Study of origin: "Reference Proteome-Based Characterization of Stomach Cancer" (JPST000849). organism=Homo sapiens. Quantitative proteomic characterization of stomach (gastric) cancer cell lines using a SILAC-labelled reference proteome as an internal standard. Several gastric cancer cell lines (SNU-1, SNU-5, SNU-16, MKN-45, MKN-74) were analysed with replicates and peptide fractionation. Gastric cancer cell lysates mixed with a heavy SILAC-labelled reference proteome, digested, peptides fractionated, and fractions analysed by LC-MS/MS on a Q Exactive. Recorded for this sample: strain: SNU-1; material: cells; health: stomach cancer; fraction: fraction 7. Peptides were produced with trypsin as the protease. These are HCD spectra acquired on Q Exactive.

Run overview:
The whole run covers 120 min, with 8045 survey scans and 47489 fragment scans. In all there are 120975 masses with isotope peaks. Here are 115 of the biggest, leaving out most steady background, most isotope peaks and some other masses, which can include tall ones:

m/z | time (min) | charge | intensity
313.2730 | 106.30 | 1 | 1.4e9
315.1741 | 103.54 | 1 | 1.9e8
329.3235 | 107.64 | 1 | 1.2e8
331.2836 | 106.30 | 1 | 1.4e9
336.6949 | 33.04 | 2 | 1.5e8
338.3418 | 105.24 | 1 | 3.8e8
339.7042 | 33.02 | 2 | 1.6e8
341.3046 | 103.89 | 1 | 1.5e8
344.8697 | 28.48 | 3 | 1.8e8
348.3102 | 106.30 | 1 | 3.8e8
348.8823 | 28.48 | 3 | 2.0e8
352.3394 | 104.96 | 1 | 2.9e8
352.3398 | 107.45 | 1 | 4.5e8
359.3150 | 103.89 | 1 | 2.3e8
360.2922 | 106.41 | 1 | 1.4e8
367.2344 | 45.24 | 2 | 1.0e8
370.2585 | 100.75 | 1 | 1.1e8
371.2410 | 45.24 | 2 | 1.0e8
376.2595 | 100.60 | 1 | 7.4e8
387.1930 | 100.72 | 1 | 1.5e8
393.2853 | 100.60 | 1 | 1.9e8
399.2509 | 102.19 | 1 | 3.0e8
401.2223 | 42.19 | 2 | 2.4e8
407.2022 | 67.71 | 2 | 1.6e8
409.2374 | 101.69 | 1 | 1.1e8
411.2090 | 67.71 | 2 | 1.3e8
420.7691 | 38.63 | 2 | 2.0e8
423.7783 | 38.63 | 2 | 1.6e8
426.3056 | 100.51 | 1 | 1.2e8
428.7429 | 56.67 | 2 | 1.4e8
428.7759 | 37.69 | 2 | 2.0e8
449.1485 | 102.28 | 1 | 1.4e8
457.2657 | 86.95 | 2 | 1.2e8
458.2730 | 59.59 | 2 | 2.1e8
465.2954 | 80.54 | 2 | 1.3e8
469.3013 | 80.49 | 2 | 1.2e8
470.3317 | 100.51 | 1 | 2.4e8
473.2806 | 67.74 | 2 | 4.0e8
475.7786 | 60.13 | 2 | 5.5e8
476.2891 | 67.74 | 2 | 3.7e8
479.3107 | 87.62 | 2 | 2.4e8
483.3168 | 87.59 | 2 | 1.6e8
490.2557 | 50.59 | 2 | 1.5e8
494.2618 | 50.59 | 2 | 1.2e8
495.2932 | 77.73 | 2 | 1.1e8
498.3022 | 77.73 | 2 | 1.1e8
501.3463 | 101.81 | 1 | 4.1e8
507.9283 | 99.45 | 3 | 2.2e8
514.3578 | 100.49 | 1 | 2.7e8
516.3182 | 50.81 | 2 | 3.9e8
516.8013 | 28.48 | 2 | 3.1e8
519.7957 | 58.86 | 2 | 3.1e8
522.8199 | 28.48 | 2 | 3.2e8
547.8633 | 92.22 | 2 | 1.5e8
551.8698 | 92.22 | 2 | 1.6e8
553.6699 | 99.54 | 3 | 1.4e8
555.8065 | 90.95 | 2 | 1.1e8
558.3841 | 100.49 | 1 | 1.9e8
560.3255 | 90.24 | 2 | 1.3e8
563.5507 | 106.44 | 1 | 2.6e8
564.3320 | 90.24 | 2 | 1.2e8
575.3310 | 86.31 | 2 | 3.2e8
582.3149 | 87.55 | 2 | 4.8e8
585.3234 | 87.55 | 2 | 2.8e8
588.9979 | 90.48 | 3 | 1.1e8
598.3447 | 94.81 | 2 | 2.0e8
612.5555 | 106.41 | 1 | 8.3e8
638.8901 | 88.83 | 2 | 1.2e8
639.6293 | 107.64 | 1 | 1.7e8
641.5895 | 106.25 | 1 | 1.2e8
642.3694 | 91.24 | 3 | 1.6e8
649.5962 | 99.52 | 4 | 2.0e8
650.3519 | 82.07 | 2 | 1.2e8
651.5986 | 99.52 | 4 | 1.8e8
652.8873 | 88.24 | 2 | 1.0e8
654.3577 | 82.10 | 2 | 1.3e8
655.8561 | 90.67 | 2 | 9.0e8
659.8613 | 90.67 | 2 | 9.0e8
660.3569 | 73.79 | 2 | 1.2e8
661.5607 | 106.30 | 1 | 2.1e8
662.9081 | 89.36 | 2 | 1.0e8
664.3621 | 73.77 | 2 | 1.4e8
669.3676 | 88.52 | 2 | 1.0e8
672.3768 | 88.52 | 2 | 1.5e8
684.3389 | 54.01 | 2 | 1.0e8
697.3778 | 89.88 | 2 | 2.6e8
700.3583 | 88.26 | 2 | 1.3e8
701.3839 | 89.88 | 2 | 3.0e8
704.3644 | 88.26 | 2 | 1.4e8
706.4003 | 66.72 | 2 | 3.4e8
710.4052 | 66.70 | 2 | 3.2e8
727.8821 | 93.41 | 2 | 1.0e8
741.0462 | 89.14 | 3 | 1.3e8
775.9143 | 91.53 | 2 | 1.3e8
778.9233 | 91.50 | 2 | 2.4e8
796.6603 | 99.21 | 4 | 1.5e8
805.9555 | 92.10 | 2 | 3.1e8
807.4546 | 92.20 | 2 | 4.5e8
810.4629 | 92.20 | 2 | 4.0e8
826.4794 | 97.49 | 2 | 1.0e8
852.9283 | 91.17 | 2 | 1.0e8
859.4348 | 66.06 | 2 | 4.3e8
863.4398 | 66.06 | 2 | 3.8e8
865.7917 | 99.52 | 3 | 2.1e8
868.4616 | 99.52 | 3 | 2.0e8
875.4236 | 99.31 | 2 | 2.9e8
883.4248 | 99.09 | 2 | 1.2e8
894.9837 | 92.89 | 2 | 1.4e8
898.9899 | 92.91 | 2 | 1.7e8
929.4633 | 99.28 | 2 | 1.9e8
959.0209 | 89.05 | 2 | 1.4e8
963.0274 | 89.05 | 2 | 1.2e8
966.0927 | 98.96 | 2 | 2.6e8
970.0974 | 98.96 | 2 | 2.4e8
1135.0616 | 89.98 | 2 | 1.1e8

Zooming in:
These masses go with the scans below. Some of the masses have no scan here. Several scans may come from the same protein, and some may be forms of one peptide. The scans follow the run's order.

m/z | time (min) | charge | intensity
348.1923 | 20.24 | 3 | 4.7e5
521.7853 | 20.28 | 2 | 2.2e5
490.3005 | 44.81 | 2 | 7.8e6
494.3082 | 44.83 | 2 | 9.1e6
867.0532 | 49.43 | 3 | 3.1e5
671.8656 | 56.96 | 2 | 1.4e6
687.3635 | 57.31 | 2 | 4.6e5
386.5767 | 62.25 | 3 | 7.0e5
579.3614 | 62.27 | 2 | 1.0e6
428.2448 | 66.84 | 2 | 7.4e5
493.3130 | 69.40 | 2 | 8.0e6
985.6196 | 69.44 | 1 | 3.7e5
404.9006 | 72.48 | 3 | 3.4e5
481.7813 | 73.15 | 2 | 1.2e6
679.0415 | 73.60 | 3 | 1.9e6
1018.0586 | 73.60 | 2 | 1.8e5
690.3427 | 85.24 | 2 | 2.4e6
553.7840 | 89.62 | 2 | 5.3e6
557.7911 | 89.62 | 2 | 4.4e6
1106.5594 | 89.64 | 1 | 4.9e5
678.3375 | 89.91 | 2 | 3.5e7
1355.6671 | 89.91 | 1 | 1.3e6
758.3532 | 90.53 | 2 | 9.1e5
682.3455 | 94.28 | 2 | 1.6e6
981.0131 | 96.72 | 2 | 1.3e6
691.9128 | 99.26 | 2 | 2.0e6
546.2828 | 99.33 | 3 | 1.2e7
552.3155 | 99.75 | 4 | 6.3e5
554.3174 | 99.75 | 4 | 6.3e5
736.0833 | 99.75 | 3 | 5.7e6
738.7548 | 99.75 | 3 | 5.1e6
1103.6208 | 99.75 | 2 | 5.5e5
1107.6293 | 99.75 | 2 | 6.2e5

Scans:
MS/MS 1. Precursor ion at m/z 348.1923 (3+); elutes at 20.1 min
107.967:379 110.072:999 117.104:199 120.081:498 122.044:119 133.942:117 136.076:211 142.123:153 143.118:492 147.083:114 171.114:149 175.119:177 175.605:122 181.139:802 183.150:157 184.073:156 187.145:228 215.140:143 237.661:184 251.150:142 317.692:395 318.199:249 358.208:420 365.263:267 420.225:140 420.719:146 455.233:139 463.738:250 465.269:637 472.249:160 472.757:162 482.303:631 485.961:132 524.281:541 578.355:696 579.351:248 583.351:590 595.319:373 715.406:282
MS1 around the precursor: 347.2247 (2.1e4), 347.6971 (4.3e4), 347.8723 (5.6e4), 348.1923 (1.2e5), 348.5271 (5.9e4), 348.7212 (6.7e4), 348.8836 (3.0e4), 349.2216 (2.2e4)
Assignment: VNNHLFHR[Label:13C(6)]
How sure: 0.99
Protein: Phosphatidylinositol 5-phosphate 4-kinase type-2 gamma (PIP4K2C, Q8TBX8)
Labelled peaks:
mz,ion
110.072,immonium H
120.081,immonium F
181.139,y1
251.150,int(HL)
318.199,y2
358.208,y5++
463.738,y7-NH3++
465.269,y3
472.249,y7++
578.355,y4
715.406,y5

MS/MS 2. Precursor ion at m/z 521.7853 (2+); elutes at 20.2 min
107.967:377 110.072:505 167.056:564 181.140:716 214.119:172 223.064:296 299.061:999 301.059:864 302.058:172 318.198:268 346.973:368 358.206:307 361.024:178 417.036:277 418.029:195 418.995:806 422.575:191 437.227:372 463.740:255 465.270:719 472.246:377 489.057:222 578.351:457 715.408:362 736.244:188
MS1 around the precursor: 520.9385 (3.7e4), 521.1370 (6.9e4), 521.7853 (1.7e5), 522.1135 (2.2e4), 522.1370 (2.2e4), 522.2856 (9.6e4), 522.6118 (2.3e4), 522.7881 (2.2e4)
Same neutral mass as scan 1, at another charge and at about the same time. Shared peaks include scan 1's y1, y2, y3, y4, y5, y5++ and y7++.
Assignment: VNNHLFHR[Label:13C(6)]
How sure: 0.99
Protein: Phosphatidylinositol 5-phosphate 4-kinase type-2 gamma (PIP4K2C, Q8TBX8)
Labelled peaks:
mz,ion
110.072,immonium H
181.140,y1
214.119,b2
318.198,y2
358.206,y5++
463.740,y7-NH3++
465.270,y3
472.246,y7++
578.351,y4
715.408,y5

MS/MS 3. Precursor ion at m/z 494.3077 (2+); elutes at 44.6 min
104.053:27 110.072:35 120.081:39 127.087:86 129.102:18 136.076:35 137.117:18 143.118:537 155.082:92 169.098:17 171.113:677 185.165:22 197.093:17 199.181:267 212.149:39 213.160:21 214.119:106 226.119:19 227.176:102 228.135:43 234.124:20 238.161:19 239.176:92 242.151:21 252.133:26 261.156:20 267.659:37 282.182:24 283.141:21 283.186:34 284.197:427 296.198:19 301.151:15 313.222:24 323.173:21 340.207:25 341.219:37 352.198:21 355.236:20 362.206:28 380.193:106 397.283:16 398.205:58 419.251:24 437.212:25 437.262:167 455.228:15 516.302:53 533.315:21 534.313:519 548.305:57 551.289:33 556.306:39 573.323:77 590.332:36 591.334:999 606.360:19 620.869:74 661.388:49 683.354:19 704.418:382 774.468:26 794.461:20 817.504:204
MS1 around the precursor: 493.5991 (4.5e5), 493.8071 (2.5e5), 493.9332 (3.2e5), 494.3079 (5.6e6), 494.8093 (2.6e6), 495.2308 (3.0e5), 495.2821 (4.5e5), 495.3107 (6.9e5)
Assignment: AVLLGPPGAGK[Label:13C(6)15N(2)]
How sure: 0.99
Protein: Adenylate kinase 2, mitochondrial (AK2, P54819)
Labelled peaks:
mz,ion
127.087,int(GP-CO)
137.117,y1-H2O
143.118,a2
155.082,int(GP)
171.113,b2
185.165,int(VL-CO)
199.181,int(LL-CO)
212.149,y2
213.160,int(VL)
226.119,int(PGA)
227.176,int(LL)
252.133,int(GPP)
267.659,y6++
283.141,int(PGAG)
283.186,y3
284.197,b3
323.173,int(PPGA)
340.207,y4
380.193,int(PPGAG)
397.283,b4
437.262,y5
534.313,y6
591.334,y7
704.418,y8
817.504,y9

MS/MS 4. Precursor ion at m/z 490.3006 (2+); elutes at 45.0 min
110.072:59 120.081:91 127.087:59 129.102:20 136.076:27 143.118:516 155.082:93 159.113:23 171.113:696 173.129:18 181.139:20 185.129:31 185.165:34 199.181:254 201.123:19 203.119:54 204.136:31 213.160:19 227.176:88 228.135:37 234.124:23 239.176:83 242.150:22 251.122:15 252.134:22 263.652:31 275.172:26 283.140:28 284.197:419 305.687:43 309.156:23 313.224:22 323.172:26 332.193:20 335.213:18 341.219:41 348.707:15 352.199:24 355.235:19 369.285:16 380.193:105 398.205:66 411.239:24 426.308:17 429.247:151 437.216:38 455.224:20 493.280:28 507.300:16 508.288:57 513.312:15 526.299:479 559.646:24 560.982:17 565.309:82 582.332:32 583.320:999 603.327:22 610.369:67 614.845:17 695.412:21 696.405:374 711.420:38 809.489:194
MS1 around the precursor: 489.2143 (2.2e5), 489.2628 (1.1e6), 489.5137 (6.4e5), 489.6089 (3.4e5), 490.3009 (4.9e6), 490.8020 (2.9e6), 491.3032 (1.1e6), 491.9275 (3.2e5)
Compared with scan 3, this peptide measures about 8.01 Da lighter. Recurring here: that scan's b2 and b3. Moved by the same mass: scan 3's y2 to 204.136, y3 to 275.172, y4 to 332.193, y5 to 429.247, y6 to 526.299.
Assignment: AVLLGPPGAGK
How sure: 0.99
Protein: Adenylate kinase 2, mitochondrial (AK2, P54819)
Labelled peaks:
mz,ion
127.087,int(GP-CO)
129.102,y1-H2O
143.118,a2
155.082,int(GP)
171.113,b2
185.165,int(VL-CO)
199.181,int(LL-CO)
204.136,y2
213.160,int(VL)
227.176,int(LL)
252.134,int(GPP)
263.652,y6++
275.172,y3
283.140,int(PGAG)
284.197,b3
309.156,int(GPPG)
323.172,int(PPGA)
332.193,y4
348.707,y8++
380.193,int(PPGAG)
429.247,y5
526.299,y6
583.320,y7
696.405,y8
809.489,y9

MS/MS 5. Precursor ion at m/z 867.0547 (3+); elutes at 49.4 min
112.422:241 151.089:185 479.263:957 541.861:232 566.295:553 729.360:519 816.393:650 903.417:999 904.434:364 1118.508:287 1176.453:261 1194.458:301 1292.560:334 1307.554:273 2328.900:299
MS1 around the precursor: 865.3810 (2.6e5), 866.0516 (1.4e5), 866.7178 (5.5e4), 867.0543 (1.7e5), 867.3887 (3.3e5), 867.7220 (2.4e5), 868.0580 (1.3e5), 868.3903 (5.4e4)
Assignment: SNMHFTSSSTGGLSSSQSSYSPSNR[Label:13C(6)]
How sure: 0.90
Protein: E3 ubiquitin-protein ligase KCMF1 (KCMF1, Q9P0J7)
Labelled peaks:
mz,ion
479.263,y4
566.295,y5
729.360,y6
816.393,y7
903.417,y8
1118.508,y10
1176.453,b12-H2O
1194.458,b12
1292.560,y12
1307.554,b13

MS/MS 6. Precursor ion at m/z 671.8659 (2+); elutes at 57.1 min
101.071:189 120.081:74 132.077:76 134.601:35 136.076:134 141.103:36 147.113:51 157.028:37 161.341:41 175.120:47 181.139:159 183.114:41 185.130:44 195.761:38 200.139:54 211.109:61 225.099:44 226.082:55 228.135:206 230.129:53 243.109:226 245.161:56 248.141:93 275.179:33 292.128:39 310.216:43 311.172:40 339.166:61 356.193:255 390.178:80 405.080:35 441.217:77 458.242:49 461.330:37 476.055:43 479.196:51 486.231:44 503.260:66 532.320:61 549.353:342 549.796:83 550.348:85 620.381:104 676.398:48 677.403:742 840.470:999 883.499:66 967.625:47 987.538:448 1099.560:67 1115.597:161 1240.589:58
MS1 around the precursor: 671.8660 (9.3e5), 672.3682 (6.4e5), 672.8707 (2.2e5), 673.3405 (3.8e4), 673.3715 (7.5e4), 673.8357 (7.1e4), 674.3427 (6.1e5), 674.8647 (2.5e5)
Assignment: INQFYGAPTAVR[Label:13C(6)]
How sure: 0.99
Protein: Acetyl-coenzyme A synthetase 2-like, mitochondrial (ACSS1, Q9NUB1)
Labelled peaks:
mz,ion
101.071,immonium Q
120.081,immonium F
136.076,immonium Y
181.139,y1
200.139,a2
211.109,b2-NH3
228.135,b2
243.109,int(NQ)
292.128,int(YGA)
339.166,b3-NH3
356.193,b3
390.178,int(NQF)
486.231,b4-NH3
503.260,b4
532.320,y5-NH3
620.381,y6
677.403,y7
840.470,y8
987.538,y9
1115.597,y10

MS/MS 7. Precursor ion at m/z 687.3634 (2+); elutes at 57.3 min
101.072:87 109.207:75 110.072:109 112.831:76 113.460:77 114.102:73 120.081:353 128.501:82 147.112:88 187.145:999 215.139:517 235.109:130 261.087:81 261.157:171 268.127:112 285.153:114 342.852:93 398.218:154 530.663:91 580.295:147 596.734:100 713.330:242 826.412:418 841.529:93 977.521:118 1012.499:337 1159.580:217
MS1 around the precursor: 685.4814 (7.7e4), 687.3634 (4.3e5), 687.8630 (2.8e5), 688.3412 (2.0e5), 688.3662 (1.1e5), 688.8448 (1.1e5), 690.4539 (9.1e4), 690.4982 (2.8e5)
Assignment: TLFSVINNSHNK
How sure: 0.99
Protein: Sister chromatid cohesion protein PDS5 homolog A (PDS5A, Q29RF7)
Labelled peaks:
mz,ion
110.072,immonium H
120.081,immonium F
147.112,y1
187.145,a2
215.139,b2
235.109,int(FS)
261.157,y2
398.218,y3
580.295,y10++
713.330,y6
826.412,y7
1159.580,y10

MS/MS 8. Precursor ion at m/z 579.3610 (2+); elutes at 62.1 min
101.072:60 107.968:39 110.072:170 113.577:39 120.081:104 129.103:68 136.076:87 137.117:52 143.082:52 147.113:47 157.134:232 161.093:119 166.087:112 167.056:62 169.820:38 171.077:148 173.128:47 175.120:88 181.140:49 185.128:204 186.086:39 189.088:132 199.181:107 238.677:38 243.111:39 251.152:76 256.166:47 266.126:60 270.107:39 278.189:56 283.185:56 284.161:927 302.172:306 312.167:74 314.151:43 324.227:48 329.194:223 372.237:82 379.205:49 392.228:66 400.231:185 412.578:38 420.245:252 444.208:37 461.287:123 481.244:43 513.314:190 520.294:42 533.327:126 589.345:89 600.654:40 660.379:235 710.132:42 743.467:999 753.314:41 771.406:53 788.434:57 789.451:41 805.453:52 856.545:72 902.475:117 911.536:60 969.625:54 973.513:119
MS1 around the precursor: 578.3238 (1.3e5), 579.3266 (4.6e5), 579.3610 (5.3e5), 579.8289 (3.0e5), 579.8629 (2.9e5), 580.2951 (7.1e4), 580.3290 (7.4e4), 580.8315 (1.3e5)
Assignment: STLIPILHQK[Label:13C(6)15N(2)]
How sure: 0.99
Protein: Sister chromatid cohesion protein PDS5 homolog A (PDS5A, Q29RF7)
Labelled peaks:
mz,ion
101.072,immonium Q
110.072,immonium H
137.117,y1-H2O
161.093,a2
171.077,b2-H2O
189.088,b2
251.152,int(LH)
266.126,int(HQ)
283.185,y2
284.161,b3-H2O
302.172,b3
324.227,int(LIP)
372.237,y6++
420.245,y3
461.287,int(PILH)
533.327,y4
589.345,int(PILHQ)
743.467,y6
856.545,y7
969.625,y8

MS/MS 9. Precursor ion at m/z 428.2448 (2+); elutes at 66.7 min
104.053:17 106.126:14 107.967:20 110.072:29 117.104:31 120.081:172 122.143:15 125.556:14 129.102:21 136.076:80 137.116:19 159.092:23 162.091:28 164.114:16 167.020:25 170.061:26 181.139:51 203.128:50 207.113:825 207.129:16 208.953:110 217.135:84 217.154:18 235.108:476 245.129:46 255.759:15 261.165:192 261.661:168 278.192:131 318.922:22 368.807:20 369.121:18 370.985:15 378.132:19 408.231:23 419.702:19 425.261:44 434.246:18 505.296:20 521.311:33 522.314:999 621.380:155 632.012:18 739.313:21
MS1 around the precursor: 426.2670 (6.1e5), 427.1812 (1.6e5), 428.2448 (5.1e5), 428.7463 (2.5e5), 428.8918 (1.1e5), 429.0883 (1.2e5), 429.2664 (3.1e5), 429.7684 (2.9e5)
Assignment: SFVPFPR[Label:13C(6)]
How sure: 0.99
Protein: Decreased expression in renal and prostate cancer protein (DERPC, P0CG12)
Labelled peaks:
mz,ion
120.081,immonium F
164.114,y1-NH3
181.139,y1
207.113,a2
217.135,int(PF-CO)
235.108,b2
245.129,int(PF)
261.165,y2-NH3
261.661,y4++
278.192,y2
408.231,y3-NH3
425.261,y3
522.314,y4
621.380,y5

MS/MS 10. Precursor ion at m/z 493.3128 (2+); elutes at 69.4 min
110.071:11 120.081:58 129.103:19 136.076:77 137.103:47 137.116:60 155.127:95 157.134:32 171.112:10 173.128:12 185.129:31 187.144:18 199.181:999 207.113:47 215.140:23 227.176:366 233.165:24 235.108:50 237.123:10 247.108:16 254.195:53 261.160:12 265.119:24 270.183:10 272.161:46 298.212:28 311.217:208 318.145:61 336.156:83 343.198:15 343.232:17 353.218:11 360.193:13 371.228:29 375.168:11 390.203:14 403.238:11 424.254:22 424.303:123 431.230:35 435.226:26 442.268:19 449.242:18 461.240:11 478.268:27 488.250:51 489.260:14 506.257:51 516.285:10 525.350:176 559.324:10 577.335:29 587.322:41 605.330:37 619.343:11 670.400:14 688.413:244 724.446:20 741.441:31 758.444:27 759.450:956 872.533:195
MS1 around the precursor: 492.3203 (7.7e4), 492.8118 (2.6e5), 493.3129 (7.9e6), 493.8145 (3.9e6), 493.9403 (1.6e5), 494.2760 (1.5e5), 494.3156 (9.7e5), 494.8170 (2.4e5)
Assignment: ILAHSR[Label:13C(6)15N(4)]IR[Label:13C(6)15N(4)]
How sure: 0.95
Protein: Periostin (POSTN, Q15063)
Labelled peaks:
mz,ion
110.071,immonium H
185.129,y1
199.181,a2
227.176,b2
298.212,b3
670.400,b6-H2O
688.413,b6
741.441,y6-H2O
759.450,y6
872.533,y7

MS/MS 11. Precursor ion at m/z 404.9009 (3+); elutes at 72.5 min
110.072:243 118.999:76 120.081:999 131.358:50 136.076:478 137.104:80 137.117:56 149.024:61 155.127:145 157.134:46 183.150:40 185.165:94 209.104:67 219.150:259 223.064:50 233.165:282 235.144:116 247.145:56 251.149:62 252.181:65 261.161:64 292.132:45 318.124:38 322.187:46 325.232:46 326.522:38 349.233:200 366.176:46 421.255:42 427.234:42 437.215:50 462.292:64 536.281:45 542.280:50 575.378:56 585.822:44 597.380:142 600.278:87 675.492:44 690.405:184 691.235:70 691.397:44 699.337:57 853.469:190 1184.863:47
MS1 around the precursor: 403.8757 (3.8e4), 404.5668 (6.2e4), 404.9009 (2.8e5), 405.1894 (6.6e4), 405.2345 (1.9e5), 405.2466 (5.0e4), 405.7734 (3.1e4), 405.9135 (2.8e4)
Assignment: LFVYDLHAVK[Label:13C(6)15N(2)]
How sure: 0.99
Protein: Ubiquitin-associated domain-containing protein 2 (UBAC2, Q8NBM4)
Labelled peaks:
mz,ion
110.072,immonium H
120.081,immonium F
136.076,immonium Y
137.117,y1-H2O
155.127,y1
209.104,int(HA)
219.150,int(FV-CO)
233.165,a2
247.145,int(FV)
251.149,int(LH)
261.161,b2
322.187,int(LHA)
325.232,y3
366.176,int(DLH)
421.255,int(LHAV)
427.234,y7++
437.215,int(DLHA)
462.292,y4
575.378,y5
690.405,y6
853.469,y7

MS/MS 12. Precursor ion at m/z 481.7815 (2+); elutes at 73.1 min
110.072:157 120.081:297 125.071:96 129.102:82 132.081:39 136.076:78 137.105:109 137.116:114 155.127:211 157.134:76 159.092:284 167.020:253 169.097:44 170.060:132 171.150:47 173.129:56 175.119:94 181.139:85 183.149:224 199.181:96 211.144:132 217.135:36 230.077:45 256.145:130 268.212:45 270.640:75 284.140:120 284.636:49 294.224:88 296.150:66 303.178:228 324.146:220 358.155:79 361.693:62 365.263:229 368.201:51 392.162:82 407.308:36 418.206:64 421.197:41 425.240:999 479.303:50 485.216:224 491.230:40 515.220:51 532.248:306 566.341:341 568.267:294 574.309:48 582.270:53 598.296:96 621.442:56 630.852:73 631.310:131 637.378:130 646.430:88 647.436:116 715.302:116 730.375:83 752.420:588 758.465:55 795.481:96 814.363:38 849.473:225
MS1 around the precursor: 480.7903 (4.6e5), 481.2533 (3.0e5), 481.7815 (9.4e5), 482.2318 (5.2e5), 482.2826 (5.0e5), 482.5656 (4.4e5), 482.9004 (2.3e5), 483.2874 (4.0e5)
Assignment: LPWSNPLK[Label:13C(6)15N(2)]
How sure: 0.99
Protein: tRNA (guanine(6)-N(2))-methyltransferase THUMP3 (THUMPD3, Q9BV44)
Labelled peaks:
mz,ion
137.116,y1-H2O
155.127,y1
159.092,immonium W
183.149,a2
211.144,b2
268.212,y2
365.263,y3
368.201,y6-NH3++
425.240,y7++
479.303,y4
485.216,int(PWSN)
566.341,y5
582.270,int(PWSNP)
598.296,b5
752.420,y6
849.473,y7

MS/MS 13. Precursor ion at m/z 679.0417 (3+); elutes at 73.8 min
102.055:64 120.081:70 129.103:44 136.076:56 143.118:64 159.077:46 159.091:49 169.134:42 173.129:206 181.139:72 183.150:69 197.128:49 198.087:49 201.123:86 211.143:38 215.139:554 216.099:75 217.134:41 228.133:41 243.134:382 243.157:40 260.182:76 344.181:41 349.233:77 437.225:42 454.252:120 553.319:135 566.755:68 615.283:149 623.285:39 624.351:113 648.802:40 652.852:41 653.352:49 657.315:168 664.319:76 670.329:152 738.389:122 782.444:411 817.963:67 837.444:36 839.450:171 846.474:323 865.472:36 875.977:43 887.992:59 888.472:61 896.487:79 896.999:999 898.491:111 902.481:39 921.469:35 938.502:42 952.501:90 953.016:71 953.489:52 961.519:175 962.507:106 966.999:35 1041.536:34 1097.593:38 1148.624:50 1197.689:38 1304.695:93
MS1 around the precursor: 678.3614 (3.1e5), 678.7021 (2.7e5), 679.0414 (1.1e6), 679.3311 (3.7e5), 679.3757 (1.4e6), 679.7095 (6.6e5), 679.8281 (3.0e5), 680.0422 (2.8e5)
Assignment: LETGAPR[Label:13C(6)]PPATVTNAVSWR[Label:13C(6)]
How sure: 0.99
Protein: AP-1 complex subunit mu-1 (AP1M1, Q9BXS5)
Labelled peaks:
mz,ion
102.055,immonium E
159.077,int(TG)
159.091,immonium W
173.129,int(TV-CO)
181.139,y1
198.087,int(TN-H2O)
201.123,int(TV)
215.139,a2
216.099,int(TN)
243.134,b2
260.182,int(PR[Label:13C(6)])
344.181,b3
437.225,y3-NH3
454.252,y3
553.319,y4
624.351,y5
652.852,y12++
653.352,y12++ 13C
738.389,y6
782.444,y14++
817.963,y15++
839.450,y7
846.474,y16++
887.992,y17-H2O++
888.472,y17-NH3++
896.999,y17++
938.502,y8
952.501,y18-H2O++
953.016,y18-NH3++
961.519,y18++
1097.593,b11
1304.695,y12

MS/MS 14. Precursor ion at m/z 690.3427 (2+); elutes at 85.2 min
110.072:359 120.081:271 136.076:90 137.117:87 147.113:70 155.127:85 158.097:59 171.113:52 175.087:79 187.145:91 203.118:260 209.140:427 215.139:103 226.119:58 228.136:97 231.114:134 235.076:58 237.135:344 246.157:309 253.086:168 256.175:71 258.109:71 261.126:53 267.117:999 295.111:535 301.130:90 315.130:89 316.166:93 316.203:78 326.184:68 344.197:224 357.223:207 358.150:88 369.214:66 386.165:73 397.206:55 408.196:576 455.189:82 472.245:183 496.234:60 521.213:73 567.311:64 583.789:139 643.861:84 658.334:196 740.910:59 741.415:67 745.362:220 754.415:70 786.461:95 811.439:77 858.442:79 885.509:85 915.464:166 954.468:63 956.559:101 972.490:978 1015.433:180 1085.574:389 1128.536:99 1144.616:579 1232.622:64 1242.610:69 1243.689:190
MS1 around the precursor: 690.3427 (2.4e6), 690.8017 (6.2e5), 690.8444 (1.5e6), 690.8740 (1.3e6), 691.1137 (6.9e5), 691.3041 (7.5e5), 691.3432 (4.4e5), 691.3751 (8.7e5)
Assignment: M[Oxidation]FIGGLSWDTTK[Label:13C(6)15N(2)]
How sure: 0.99
Protein: Heterogeneous nuclear ribonucleoprotein D0 (HNRNPD, Q14103)
Labelled peaks:
mz,ion
120.081,immonium F
137.117,y1-H2O
155.127,y1
171.113,int(IG)
228.136,int(IGG)
231.114,b2-CH4SO
256.175,y2
267.117,a2
295.111,b2
344.197,b3-CH4SO
357.223,y3
408.196,b3
472.245,y4
658.334,y5
745.362,y6
858.442,y7
915.464,y8
972.490,y9
1085.574,y10

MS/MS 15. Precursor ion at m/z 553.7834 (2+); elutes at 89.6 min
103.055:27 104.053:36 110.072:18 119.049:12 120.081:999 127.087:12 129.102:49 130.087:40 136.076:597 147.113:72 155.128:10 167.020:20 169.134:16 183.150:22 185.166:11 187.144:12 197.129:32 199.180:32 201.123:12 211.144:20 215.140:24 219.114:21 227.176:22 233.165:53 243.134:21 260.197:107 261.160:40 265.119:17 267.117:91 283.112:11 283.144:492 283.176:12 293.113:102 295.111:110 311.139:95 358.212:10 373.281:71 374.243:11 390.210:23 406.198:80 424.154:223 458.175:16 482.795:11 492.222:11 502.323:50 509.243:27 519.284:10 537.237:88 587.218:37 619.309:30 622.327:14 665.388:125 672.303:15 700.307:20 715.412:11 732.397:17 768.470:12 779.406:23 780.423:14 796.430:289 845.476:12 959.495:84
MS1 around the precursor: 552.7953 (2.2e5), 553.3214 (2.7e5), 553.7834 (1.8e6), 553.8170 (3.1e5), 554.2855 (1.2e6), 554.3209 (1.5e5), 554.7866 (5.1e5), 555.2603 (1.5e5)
Assignment: FYMYEILK
How sure: 0.90
Lower-ranked matches: FYMYELLK, 0.10
Protein: Casein kinase II subunit alpha (CSNK2A1, P68400) (or a close relative)
Labelled peaks under the best match:
mz,ion
104.053,immonium M
120.081,immonium F
129.102,y1-H2O
130.087,y1-NH3
136.076,immonium Y
147.113,y1
199.180,int(IL-CO)
215.140,int(EI-CO)
227.176,int(IL)
243.134,int(EI)
260.197,y2
265.119,int(YE-CO)
267.117,int(YM-CO)
283.144,a2
293.113,int(YE)
295.111,int(YM)
311.139,b2
373.281,y3
406.198,int(YEI)
424.154,int(MYE)
458.175,int(YMY)
502.323,y4
519.284,int(YEIL)
537.237,int(MYEI)
587.218,int(YMYE)
665.388,y5
779.406,y6-NH3
796.430,y6
959.495,y7

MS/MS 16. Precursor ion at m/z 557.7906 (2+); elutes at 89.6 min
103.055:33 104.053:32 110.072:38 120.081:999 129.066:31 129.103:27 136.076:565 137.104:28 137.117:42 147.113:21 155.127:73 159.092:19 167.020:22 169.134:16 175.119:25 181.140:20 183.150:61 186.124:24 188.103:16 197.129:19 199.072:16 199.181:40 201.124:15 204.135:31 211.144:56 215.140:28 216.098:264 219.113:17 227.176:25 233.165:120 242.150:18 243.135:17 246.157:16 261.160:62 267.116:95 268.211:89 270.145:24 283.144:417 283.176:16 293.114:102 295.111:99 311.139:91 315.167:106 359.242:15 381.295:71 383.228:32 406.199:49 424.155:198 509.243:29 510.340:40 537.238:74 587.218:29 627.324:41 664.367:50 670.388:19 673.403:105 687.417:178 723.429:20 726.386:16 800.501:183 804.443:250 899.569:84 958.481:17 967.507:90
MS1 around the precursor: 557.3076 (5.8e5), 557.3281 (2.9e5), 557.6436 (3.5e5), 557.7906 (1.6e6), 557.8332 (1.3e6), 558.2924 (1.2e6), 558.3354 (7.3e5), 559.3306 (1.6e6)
Assignment: FYMYEILK[Label:13C(6)15N(2)]
How sure: 0.50
Lower-ranked matches: FYMYELLK[Label:13C(6)15N(2)], 0.50
Protein: Casein kinase II subunit alpha (CSNK2A1, P68400) (or a close relative)
Labelled peaks under the best match:
mz,ion
104.053,immonium M
120.081,immonium F
136.076,immonium Y
137.117,y1-H2O
155.127,y1
199.181,int(IL-CO)
215.140,int(EI-CO)
227.176,int(IL)
243.135,int(EI)
267.116,int(YM-CO)
268.211,y2
283.144,a2
293.114,int(YE)
295.111,int(YM)
311.139,b2
381.295,y3
406.199,int(YEI)
424.155,int(MYE)
510.340,y4
537.238,int(MYEI)
587.218,int(YMYE)
673.403,y5
804.443,y6
967.507,y7

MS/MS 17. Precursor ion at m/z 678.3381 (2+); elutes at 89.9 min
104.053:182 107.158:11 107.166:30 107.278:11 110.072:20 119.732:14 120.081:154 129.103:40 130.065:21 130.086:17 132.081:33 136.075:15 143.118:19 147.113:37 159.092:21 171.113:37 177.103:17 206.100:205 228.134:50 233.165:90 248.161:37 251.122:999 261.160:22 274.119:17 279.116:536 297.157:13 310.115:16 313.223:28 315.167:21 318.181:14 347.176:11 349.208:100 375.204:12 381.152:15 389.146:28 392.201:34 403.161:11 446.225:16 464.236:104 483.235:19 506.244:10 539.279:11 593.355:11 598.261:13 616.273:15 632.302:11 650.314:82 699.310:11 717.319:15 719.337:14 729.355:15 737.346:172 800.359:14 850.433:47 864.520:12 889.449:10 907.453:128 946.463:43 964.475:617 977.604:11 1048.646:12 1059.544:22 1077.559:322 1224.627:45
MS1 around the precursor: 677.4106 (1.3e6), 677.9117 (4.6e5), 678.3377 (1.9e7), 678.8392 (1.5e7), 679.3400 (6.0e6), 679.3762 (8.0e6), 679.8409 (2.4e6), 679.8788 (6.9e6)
Assignment: MFIGGLSWDTTK
How sure: 0.99
Protein: Heterogeneous nuclear ribonucleoprotein D0 (HNRNPD, Q14103)
Labelled peaks:
mz,ion
104.053,immonium M
120.081,immonium F
129.103,y1-H2O
130.086,y1-NH3
143.118,int(IG-CO)
147.113,y1
159.092,immonium W
171.113,int(IG)
228.134,int(IGG)
233.165,int(FI-CO)
248.161,y2
251.122,a2
261.160,int(FI)
274.119,int(SW)
279.116,b2
315.167,int(GGLS)
318.181,int(FIG)
349.208,y3
375.204,int(FIGG)
389.146,int(SWD)
392.201,b3
403.161,int(WDT)
446.225,y4-H2O
464.236,y4
506.244,b5
539.279,y10++
632.302,y5-H2O
650.314,y5
719.337,y6-H2O
737.346,y6
850.433,y7
889.449,y8-H2O
907.453,y8
946.463,y9-H2O
964.475,y9
1059.544,y10-H2O
1077.559,y10
1224.627,y11

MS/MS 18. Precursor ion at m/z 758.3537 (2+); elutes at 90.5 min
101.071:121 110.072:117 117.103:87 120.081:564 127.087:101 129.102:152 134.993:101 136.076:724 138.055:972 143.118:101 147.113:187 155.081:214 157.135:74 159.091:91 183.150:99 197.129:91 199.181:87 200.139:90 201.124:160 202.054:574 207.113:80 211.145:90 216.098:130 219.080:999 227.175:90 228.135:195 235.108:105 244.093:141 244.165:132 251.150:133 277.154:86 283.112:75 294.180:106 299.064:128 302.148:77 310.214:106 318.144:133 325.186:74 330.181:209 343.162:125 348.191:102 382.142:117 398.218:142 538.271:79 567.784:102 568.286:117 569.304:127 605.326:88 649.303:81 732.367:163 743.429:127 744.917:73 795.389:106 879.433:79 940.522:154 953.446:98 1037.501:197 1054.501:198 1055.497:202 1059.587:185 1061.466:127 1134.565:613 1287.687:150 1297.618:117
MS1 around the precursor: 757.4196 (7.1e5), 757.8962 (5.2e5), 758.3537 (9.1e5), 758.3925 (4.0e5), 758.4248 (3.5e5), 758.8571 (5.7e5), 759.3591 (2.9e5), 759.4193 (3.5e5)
Assignment: AM[Oxidation]YPGTFYFQFK
How sure: 0.99
Protein: DNA dC->dU-editing enzyme APOBEC-3C (APOBEC3C, Q9NRW3)
Labelled peaks:
mz,ion
101.071,immonium Q
120.081,immonium F
129.102,y1-H2O
136.076,immonium Y
147.113,y1
155.081,b2-CH4SO
219.080,b2
277.154,y2-NH3
294.180,y2
318.144,b3-CH4SO
382.142,b3
567.784,y9++
568.286,y9++ 13C
569.304,y4
732.367,y5
879.433,y6
1037.501,y8
1134.565,y9
1297.618,y10

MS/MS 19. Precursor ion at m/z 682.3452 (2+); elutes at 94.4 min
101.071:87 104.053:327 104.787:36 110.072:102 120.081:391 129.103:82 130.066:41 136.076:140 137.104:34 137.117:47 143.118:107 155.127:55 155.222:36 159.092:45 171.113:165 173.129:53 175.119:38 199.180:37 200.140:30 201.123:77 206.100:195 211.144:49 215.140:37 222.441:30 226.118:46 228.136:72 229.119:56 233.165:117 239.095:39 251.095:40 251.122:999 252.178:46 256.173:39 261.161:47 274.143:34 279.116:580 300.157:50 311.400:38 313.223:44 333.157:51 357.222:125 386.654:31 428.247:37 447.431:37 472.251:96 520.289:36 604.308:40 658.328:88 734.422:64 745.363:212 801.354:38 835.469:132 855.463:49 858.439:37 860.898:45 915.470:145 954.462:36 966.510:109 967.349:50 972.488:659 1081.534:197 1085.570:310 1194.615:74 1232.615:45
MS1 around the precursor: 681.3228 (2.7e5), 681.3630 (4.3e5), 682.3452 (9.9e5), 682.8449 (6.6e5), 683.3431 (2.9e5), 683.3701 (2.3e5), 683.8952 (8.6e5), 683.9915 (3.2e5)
Compared with scan 17, this peptide measures about 8.01 Da heavier. The peaks in common include that scan's b2. Moved by the same mass: that scan's y1 to 155.127, y2 to 256.173, y3 to 357.222, y4 to 472.251, y5 to 658.328.
Assignment: MFIGGLSWDTTK[Label:13C(6)15N(2)]
How sure: 0.99
Protein: Heterogeneous nuclear ribonucleoprotein D0 (HNRNPD, Q14103)
Labelled peaks:
mz,ion
104.053,immonium M
120.081,immonium F
137.117,y1-H2O
143.118,int(IG-CO)
155.127,y1
159.092,immonium W
171.113,int(IG)
173.129,int(LS-CO)
201.123,int(LS)
228.136,int(IGG)
233.165,int(FI-CO)
251.122,a2
256.173,y2
261.161,int(FI)
279.116,b2
357.222,y3
472.251,y4
658.328,y5
745.363,y6
858.439,y7
915.470,y8
972.488,y9
1085.570,y10

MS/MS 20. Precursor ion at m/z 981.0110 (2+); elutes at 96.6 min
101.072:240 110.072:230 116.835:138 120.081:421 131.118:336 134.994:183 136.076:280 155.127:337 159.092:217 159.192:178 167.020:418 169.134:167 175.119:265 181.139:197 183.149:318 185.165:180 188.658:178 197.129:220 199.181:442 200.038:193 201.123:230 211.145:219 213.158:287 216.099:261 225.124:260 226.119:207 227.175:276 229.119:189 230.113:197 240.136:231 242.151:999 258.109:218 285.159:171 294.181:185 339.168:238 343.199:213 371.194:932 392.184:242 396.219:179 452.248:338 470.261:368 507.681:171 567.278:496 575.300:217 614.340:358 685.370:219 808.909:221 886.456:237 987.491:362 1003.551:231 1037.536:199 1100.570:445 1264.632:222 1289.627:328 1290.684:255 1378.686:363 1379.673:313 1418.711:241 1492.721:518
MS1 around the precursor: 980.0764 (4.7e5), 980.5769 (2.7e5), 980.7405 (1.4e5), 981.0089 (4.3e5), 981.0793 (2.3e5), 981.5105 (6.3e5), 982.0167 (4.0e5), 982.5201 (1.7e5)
Assignment: LQEVLDYLTNSASLQMK[Label:13C(6)15N(2)]
How sure: 0.99
Protein: NEDD8-activating enzyme E1 catalytic subunit (UBA3, Q8TBC4)
Labelled peaks:
mz,ion
101.072,immonium Q
136.076,immonium Y
155.127,y1
225.124,b2-NH3
242.151,b2
343.199,a3
371.194,b3
392.184,int(LDY)
396.219,y3-H2O
452.248,b4-H2O
470.261,b4
614.340,y5
685.370,y6
886.456,y8
987.491,y9
1100.570,y10
1378.686,y12

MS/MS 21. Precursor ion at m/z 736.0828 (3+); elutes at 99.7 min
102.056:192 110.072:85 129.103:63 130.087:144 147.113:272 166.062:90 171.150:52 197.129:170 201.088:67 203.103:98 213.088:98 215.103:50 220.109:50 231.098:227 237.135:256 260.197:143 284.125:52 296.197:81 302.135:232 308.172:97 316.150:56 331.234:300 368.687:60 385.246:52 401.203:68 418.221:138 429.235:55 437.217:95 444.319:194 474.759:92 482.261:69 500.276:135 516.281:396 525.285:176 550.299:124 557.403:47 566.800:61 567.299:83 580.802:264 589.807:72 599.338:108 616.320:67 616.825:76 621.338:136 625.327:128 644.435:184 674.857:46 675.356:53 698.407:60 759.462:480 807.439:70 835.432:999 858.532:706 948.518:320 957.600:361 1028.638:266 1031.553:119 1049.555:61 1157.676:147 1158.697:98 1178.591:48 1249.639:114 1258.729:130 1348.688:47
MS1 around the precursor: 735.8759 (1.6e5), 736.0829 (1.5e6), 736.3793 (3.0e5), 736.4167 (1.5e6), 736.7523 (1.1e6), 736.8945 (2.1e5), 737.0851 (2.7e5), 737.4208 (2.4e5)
Assignment: VHAELADVLTEAVVDSILAIK
How sure: 0.99
Protein: T-complex protein 1 subunit zeta (CCT6A, P40227)
Labelled peaks:
mz,ion
102.056,immonium E
110.072,immonium H
129.103,y1-H2O
130.087,y1-NH3
147.113,y1
201.088,int(AE)
203.103,int(TE-CO)
213.088,int(TE-H2O)
215.103,int(DV)
231.098,int(TE)
237.135,b2
260.197,y2
284.125,int(TEA-H2O)
302.135,int(TEA)
308.172,b3
316.150,int(DSI)
331.234,y3
368.687,b7++
385.246,int(SILA)
401.203,int(TEAV)
418.221,b8++
429.235,int(DVLT)
437.217,b4
444.319,y4
474.759,b9++
516.281,b10-H2O++
525.285,b10++
550.299,b5
557.403,y5
580.802,b11-H2O++
589.807,b11++
616.320,b12-H2O++
616.825,b12-H2O++ 13C
621.338,b6
625.327,b12++
644.435,y6
674.857,b13++
675.356,b13++ 13C
759.462,y7
807.439,a8
835.432,b8
858.532,y8
948.518,b9
957.600,y9
1028.638,y10
1031.553,b10-H2O
1049.555,b10
1157.676,y11
1249.639,b12
1258.729,y12

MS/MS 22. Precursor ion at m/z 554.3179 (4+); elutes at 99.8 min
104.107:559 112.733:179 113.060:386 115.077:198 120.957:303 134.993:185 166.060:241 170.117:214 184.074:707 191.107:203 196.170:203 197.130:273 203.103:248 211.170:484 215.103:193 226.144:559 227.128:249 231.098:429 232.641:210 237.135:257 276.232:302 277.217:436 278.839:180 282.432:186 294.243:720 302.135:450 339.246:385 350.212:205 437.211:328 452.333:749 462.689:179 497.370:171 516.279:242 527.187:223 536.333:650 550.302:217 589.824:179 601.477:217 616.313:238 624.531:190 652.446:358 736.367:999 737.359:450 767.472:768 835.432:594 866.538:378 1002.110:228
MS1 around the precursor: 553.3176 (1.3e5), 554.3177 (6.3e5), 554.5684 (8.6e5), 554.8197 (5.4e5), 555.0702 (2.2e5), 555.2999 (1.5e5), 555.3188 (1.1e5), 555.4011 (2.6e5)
Relative to scan 21, the neutral mass is about 8.02 Da heavier. Shared peaks include that scan's b2, b4, b5 and b8. Shifted by that mass: that scan's y3 to 339.246, y4 to 452.333, y6 to 652.446, y7 to 767.472, y8 to 866.538.
Assignment: VHAELADVLTEAVVDSILAIK[Label:13C(6)15N(2)]
How sure: 0.99
Protein: T-complex protein 1 subunit zeta (CCT6A, P40227)
Labelled peaks:
mz,ion
237.135,b2
302.135,int(TEA)
339.246,y3
437.211,b4
452.333,y4
516.279,b10-H2O++
550.302,b5
616.313,b12-H2O++
652.446,y6
736.367,b7
767.472,y7
835.432,b8
866.538,y8

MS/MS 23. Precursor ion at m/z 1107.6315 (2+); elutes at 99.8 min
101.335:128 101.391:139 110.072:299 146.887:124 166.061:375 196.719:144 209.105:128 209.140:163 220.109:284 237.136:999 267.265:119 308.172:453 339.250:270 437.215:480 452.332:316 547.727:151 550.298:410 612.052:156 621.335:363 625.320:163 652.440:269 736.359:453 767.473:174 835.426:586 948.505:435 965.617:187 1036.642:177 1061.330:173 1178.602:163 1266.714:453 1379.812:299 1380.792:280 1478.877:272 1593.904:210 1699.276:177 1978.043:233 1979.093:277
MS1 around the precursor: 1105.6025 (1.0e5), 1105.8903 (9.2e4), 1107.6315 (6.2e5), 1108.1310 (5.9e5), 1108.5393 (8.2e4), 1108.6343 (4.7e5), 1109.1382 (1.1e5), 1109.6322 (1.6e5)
The same neutral mass as scan 22, at another charge and at about the same time. Shared peaks include that scan's b4, b5, b7, b8, y3, y4, y6 and y7.
Assignment: VHAELADVLTEAVVDSILAIK[Label:13C(6)15N(2)]
How sure: 0.99
Protein: T-complex protein 1 subunit zeta (CCT6A, P40227)
Labelled peaks:
mz,ion
110.072,immonium H
209.140,a2
237.136,b2
308.172,b3
339.250,y3
437.215,b4
452.332,y4
550.298,b5
621.335,b6
625.320,b12++
652.440,y6
736.359,b7
767.473,y7
835.426,b8
948.505,b9
965.617,y9
1036.642,y10
1178.602,b11
1266.714,y12
1379.812,y13
1478.877,y14
1593.904,y15

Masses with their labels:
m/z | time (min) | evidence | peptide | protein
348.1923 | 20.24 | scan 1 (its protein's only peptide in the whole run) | VNNHLFHR[Label:13C(6)] | PIP4K2C (rests on one peptide)
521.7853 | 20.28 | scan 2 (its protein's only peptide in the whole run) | VNNHLFHR[Label:13C(6)] | PIP4K2C (rests on one peptide)
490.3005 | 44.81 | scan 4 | AVLLGPPGAGK | AK2
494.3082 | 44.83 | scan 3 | AVLLGPPGAGK[Label:13C(6)15N(2)] | AK2
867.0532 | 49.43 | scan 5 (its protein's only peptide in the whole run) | SNMHFTSSSTGGLSSSQSSYSPSNR[Label:13C(6)] | KCMF1 (rests on one peptide)
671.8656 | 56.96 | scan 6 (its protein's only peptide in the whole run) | INQFYGAPTAVR[Label:13C(6)] | ACSS1 (rests on one peptide)
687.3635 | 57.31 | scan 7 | TLFSVINNSHNK | PDS5A
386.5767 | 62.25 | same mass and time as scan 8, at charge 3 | STLIPILHQK[Label:13C(6)15N(2)] | PDS5A
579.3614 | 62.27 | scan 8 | STLIPILHQK[Label:13C(6)15N(2)] | PDS5A
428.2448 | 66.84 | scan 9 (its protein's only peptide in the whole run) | SFVPFPR[Label:13C(6)] | DERPC (rests on one peptide)
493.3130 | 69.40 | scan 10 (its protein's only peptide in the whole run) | ILAHSR[Label:13C(6)15N(4)]IR[Label:13C(6)15N(4)] | POSTN (rests on one peptide)
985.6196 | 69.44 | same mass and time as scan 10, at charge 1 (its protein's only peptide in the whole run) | ILAHSR[Label:13C(6)15N(4)]IR[Label:13C(6)15N(4)] | POSTN (rests on one peptide)
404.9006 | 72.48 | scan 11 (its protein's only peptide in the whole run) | LFVYDLHAVK[Label:13C(6)15N(2)] | UBAC2 (rests on one peptide)
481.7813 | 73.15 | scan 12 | LPWSNPLK[Label:13C(6)15N(2)] | THUMPD3
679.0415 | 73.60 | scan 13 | LETGAPR[Label:13C(6)]PPATVTNAVSWR[Label:13C(6)] | AP1M1
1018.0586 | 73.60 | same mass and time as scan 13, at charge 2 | LETGAPR[Label:13C(6)]PPATVTNAVSWR[Label:13C(6)] | AP1M1
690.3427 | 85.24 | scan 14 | M[Oxidation]FIGGLSWDTTK[Label:13C(6)15N(2)] | HNRNPD
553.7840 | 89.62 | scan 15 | FYMYEILK | CSNK2A1 (or a close relative)
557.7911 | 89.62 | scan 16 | FYMYEILK[Label:13C(6)15N(2)] (I or L uncertain) | CSNK2A1 (or a close relative)
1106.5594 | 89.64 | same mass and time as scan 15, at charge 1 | FYMYEILK | CSNK2A1 (or a close relative)
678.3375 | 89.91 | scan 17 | MFIGGLSWDTTK | HNRNPD
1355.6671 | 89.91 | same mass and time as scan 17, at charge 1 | MFIGGLSWDTTK | HNRNPD
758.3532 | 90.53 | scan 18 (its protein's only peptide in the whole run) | AM[Oxidation]YPGTFYFQFK | APOBEC3C (rests on one peptide)
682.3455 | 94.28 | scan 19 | MFIGGLSWDTTK[Label:13C(6)15N(2)] | HNRNPD
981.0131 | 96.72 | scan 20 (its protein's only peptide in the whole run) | LQEVLDYLTNSASLQMK[Label:13C(6)15N(2)] | UBA3 (rests on one peptide)
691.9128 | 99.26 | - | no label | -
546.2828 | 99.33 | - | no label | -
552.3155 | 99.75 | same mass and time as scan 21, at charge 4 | VHAELADVLTEAVVDSILAIK | CCT6A
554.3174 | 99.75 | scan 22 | VHAELADVLTEAVVDSILAIK[Label:13C(6)15N(2)] | CCT6A
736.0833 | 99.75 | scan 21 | VHAELADVLTEAVVDSILAIK | CCT6A
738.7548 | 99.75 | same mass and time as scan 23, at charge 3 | VHAELADVLTEAVVDSILAIK[Label:13C(6)15N(2)] | CCT6A
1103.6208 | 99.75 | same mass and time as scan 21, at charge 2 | VHAELADVLTEAVVDSILAIK | CCT6A
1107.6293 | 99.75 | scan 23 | VHAELADVLTEAVVDSILAIK[Label:13C(6)15N(2)] | CCT6A

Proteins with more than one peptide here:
- Scans 7 and 8: 2 peptides of Sister chromatid cohesion protein PDS5 homolog A (PDS5A, Q29RF7). These scans cover residues 170-181 and 718-727 of its 1337 residues.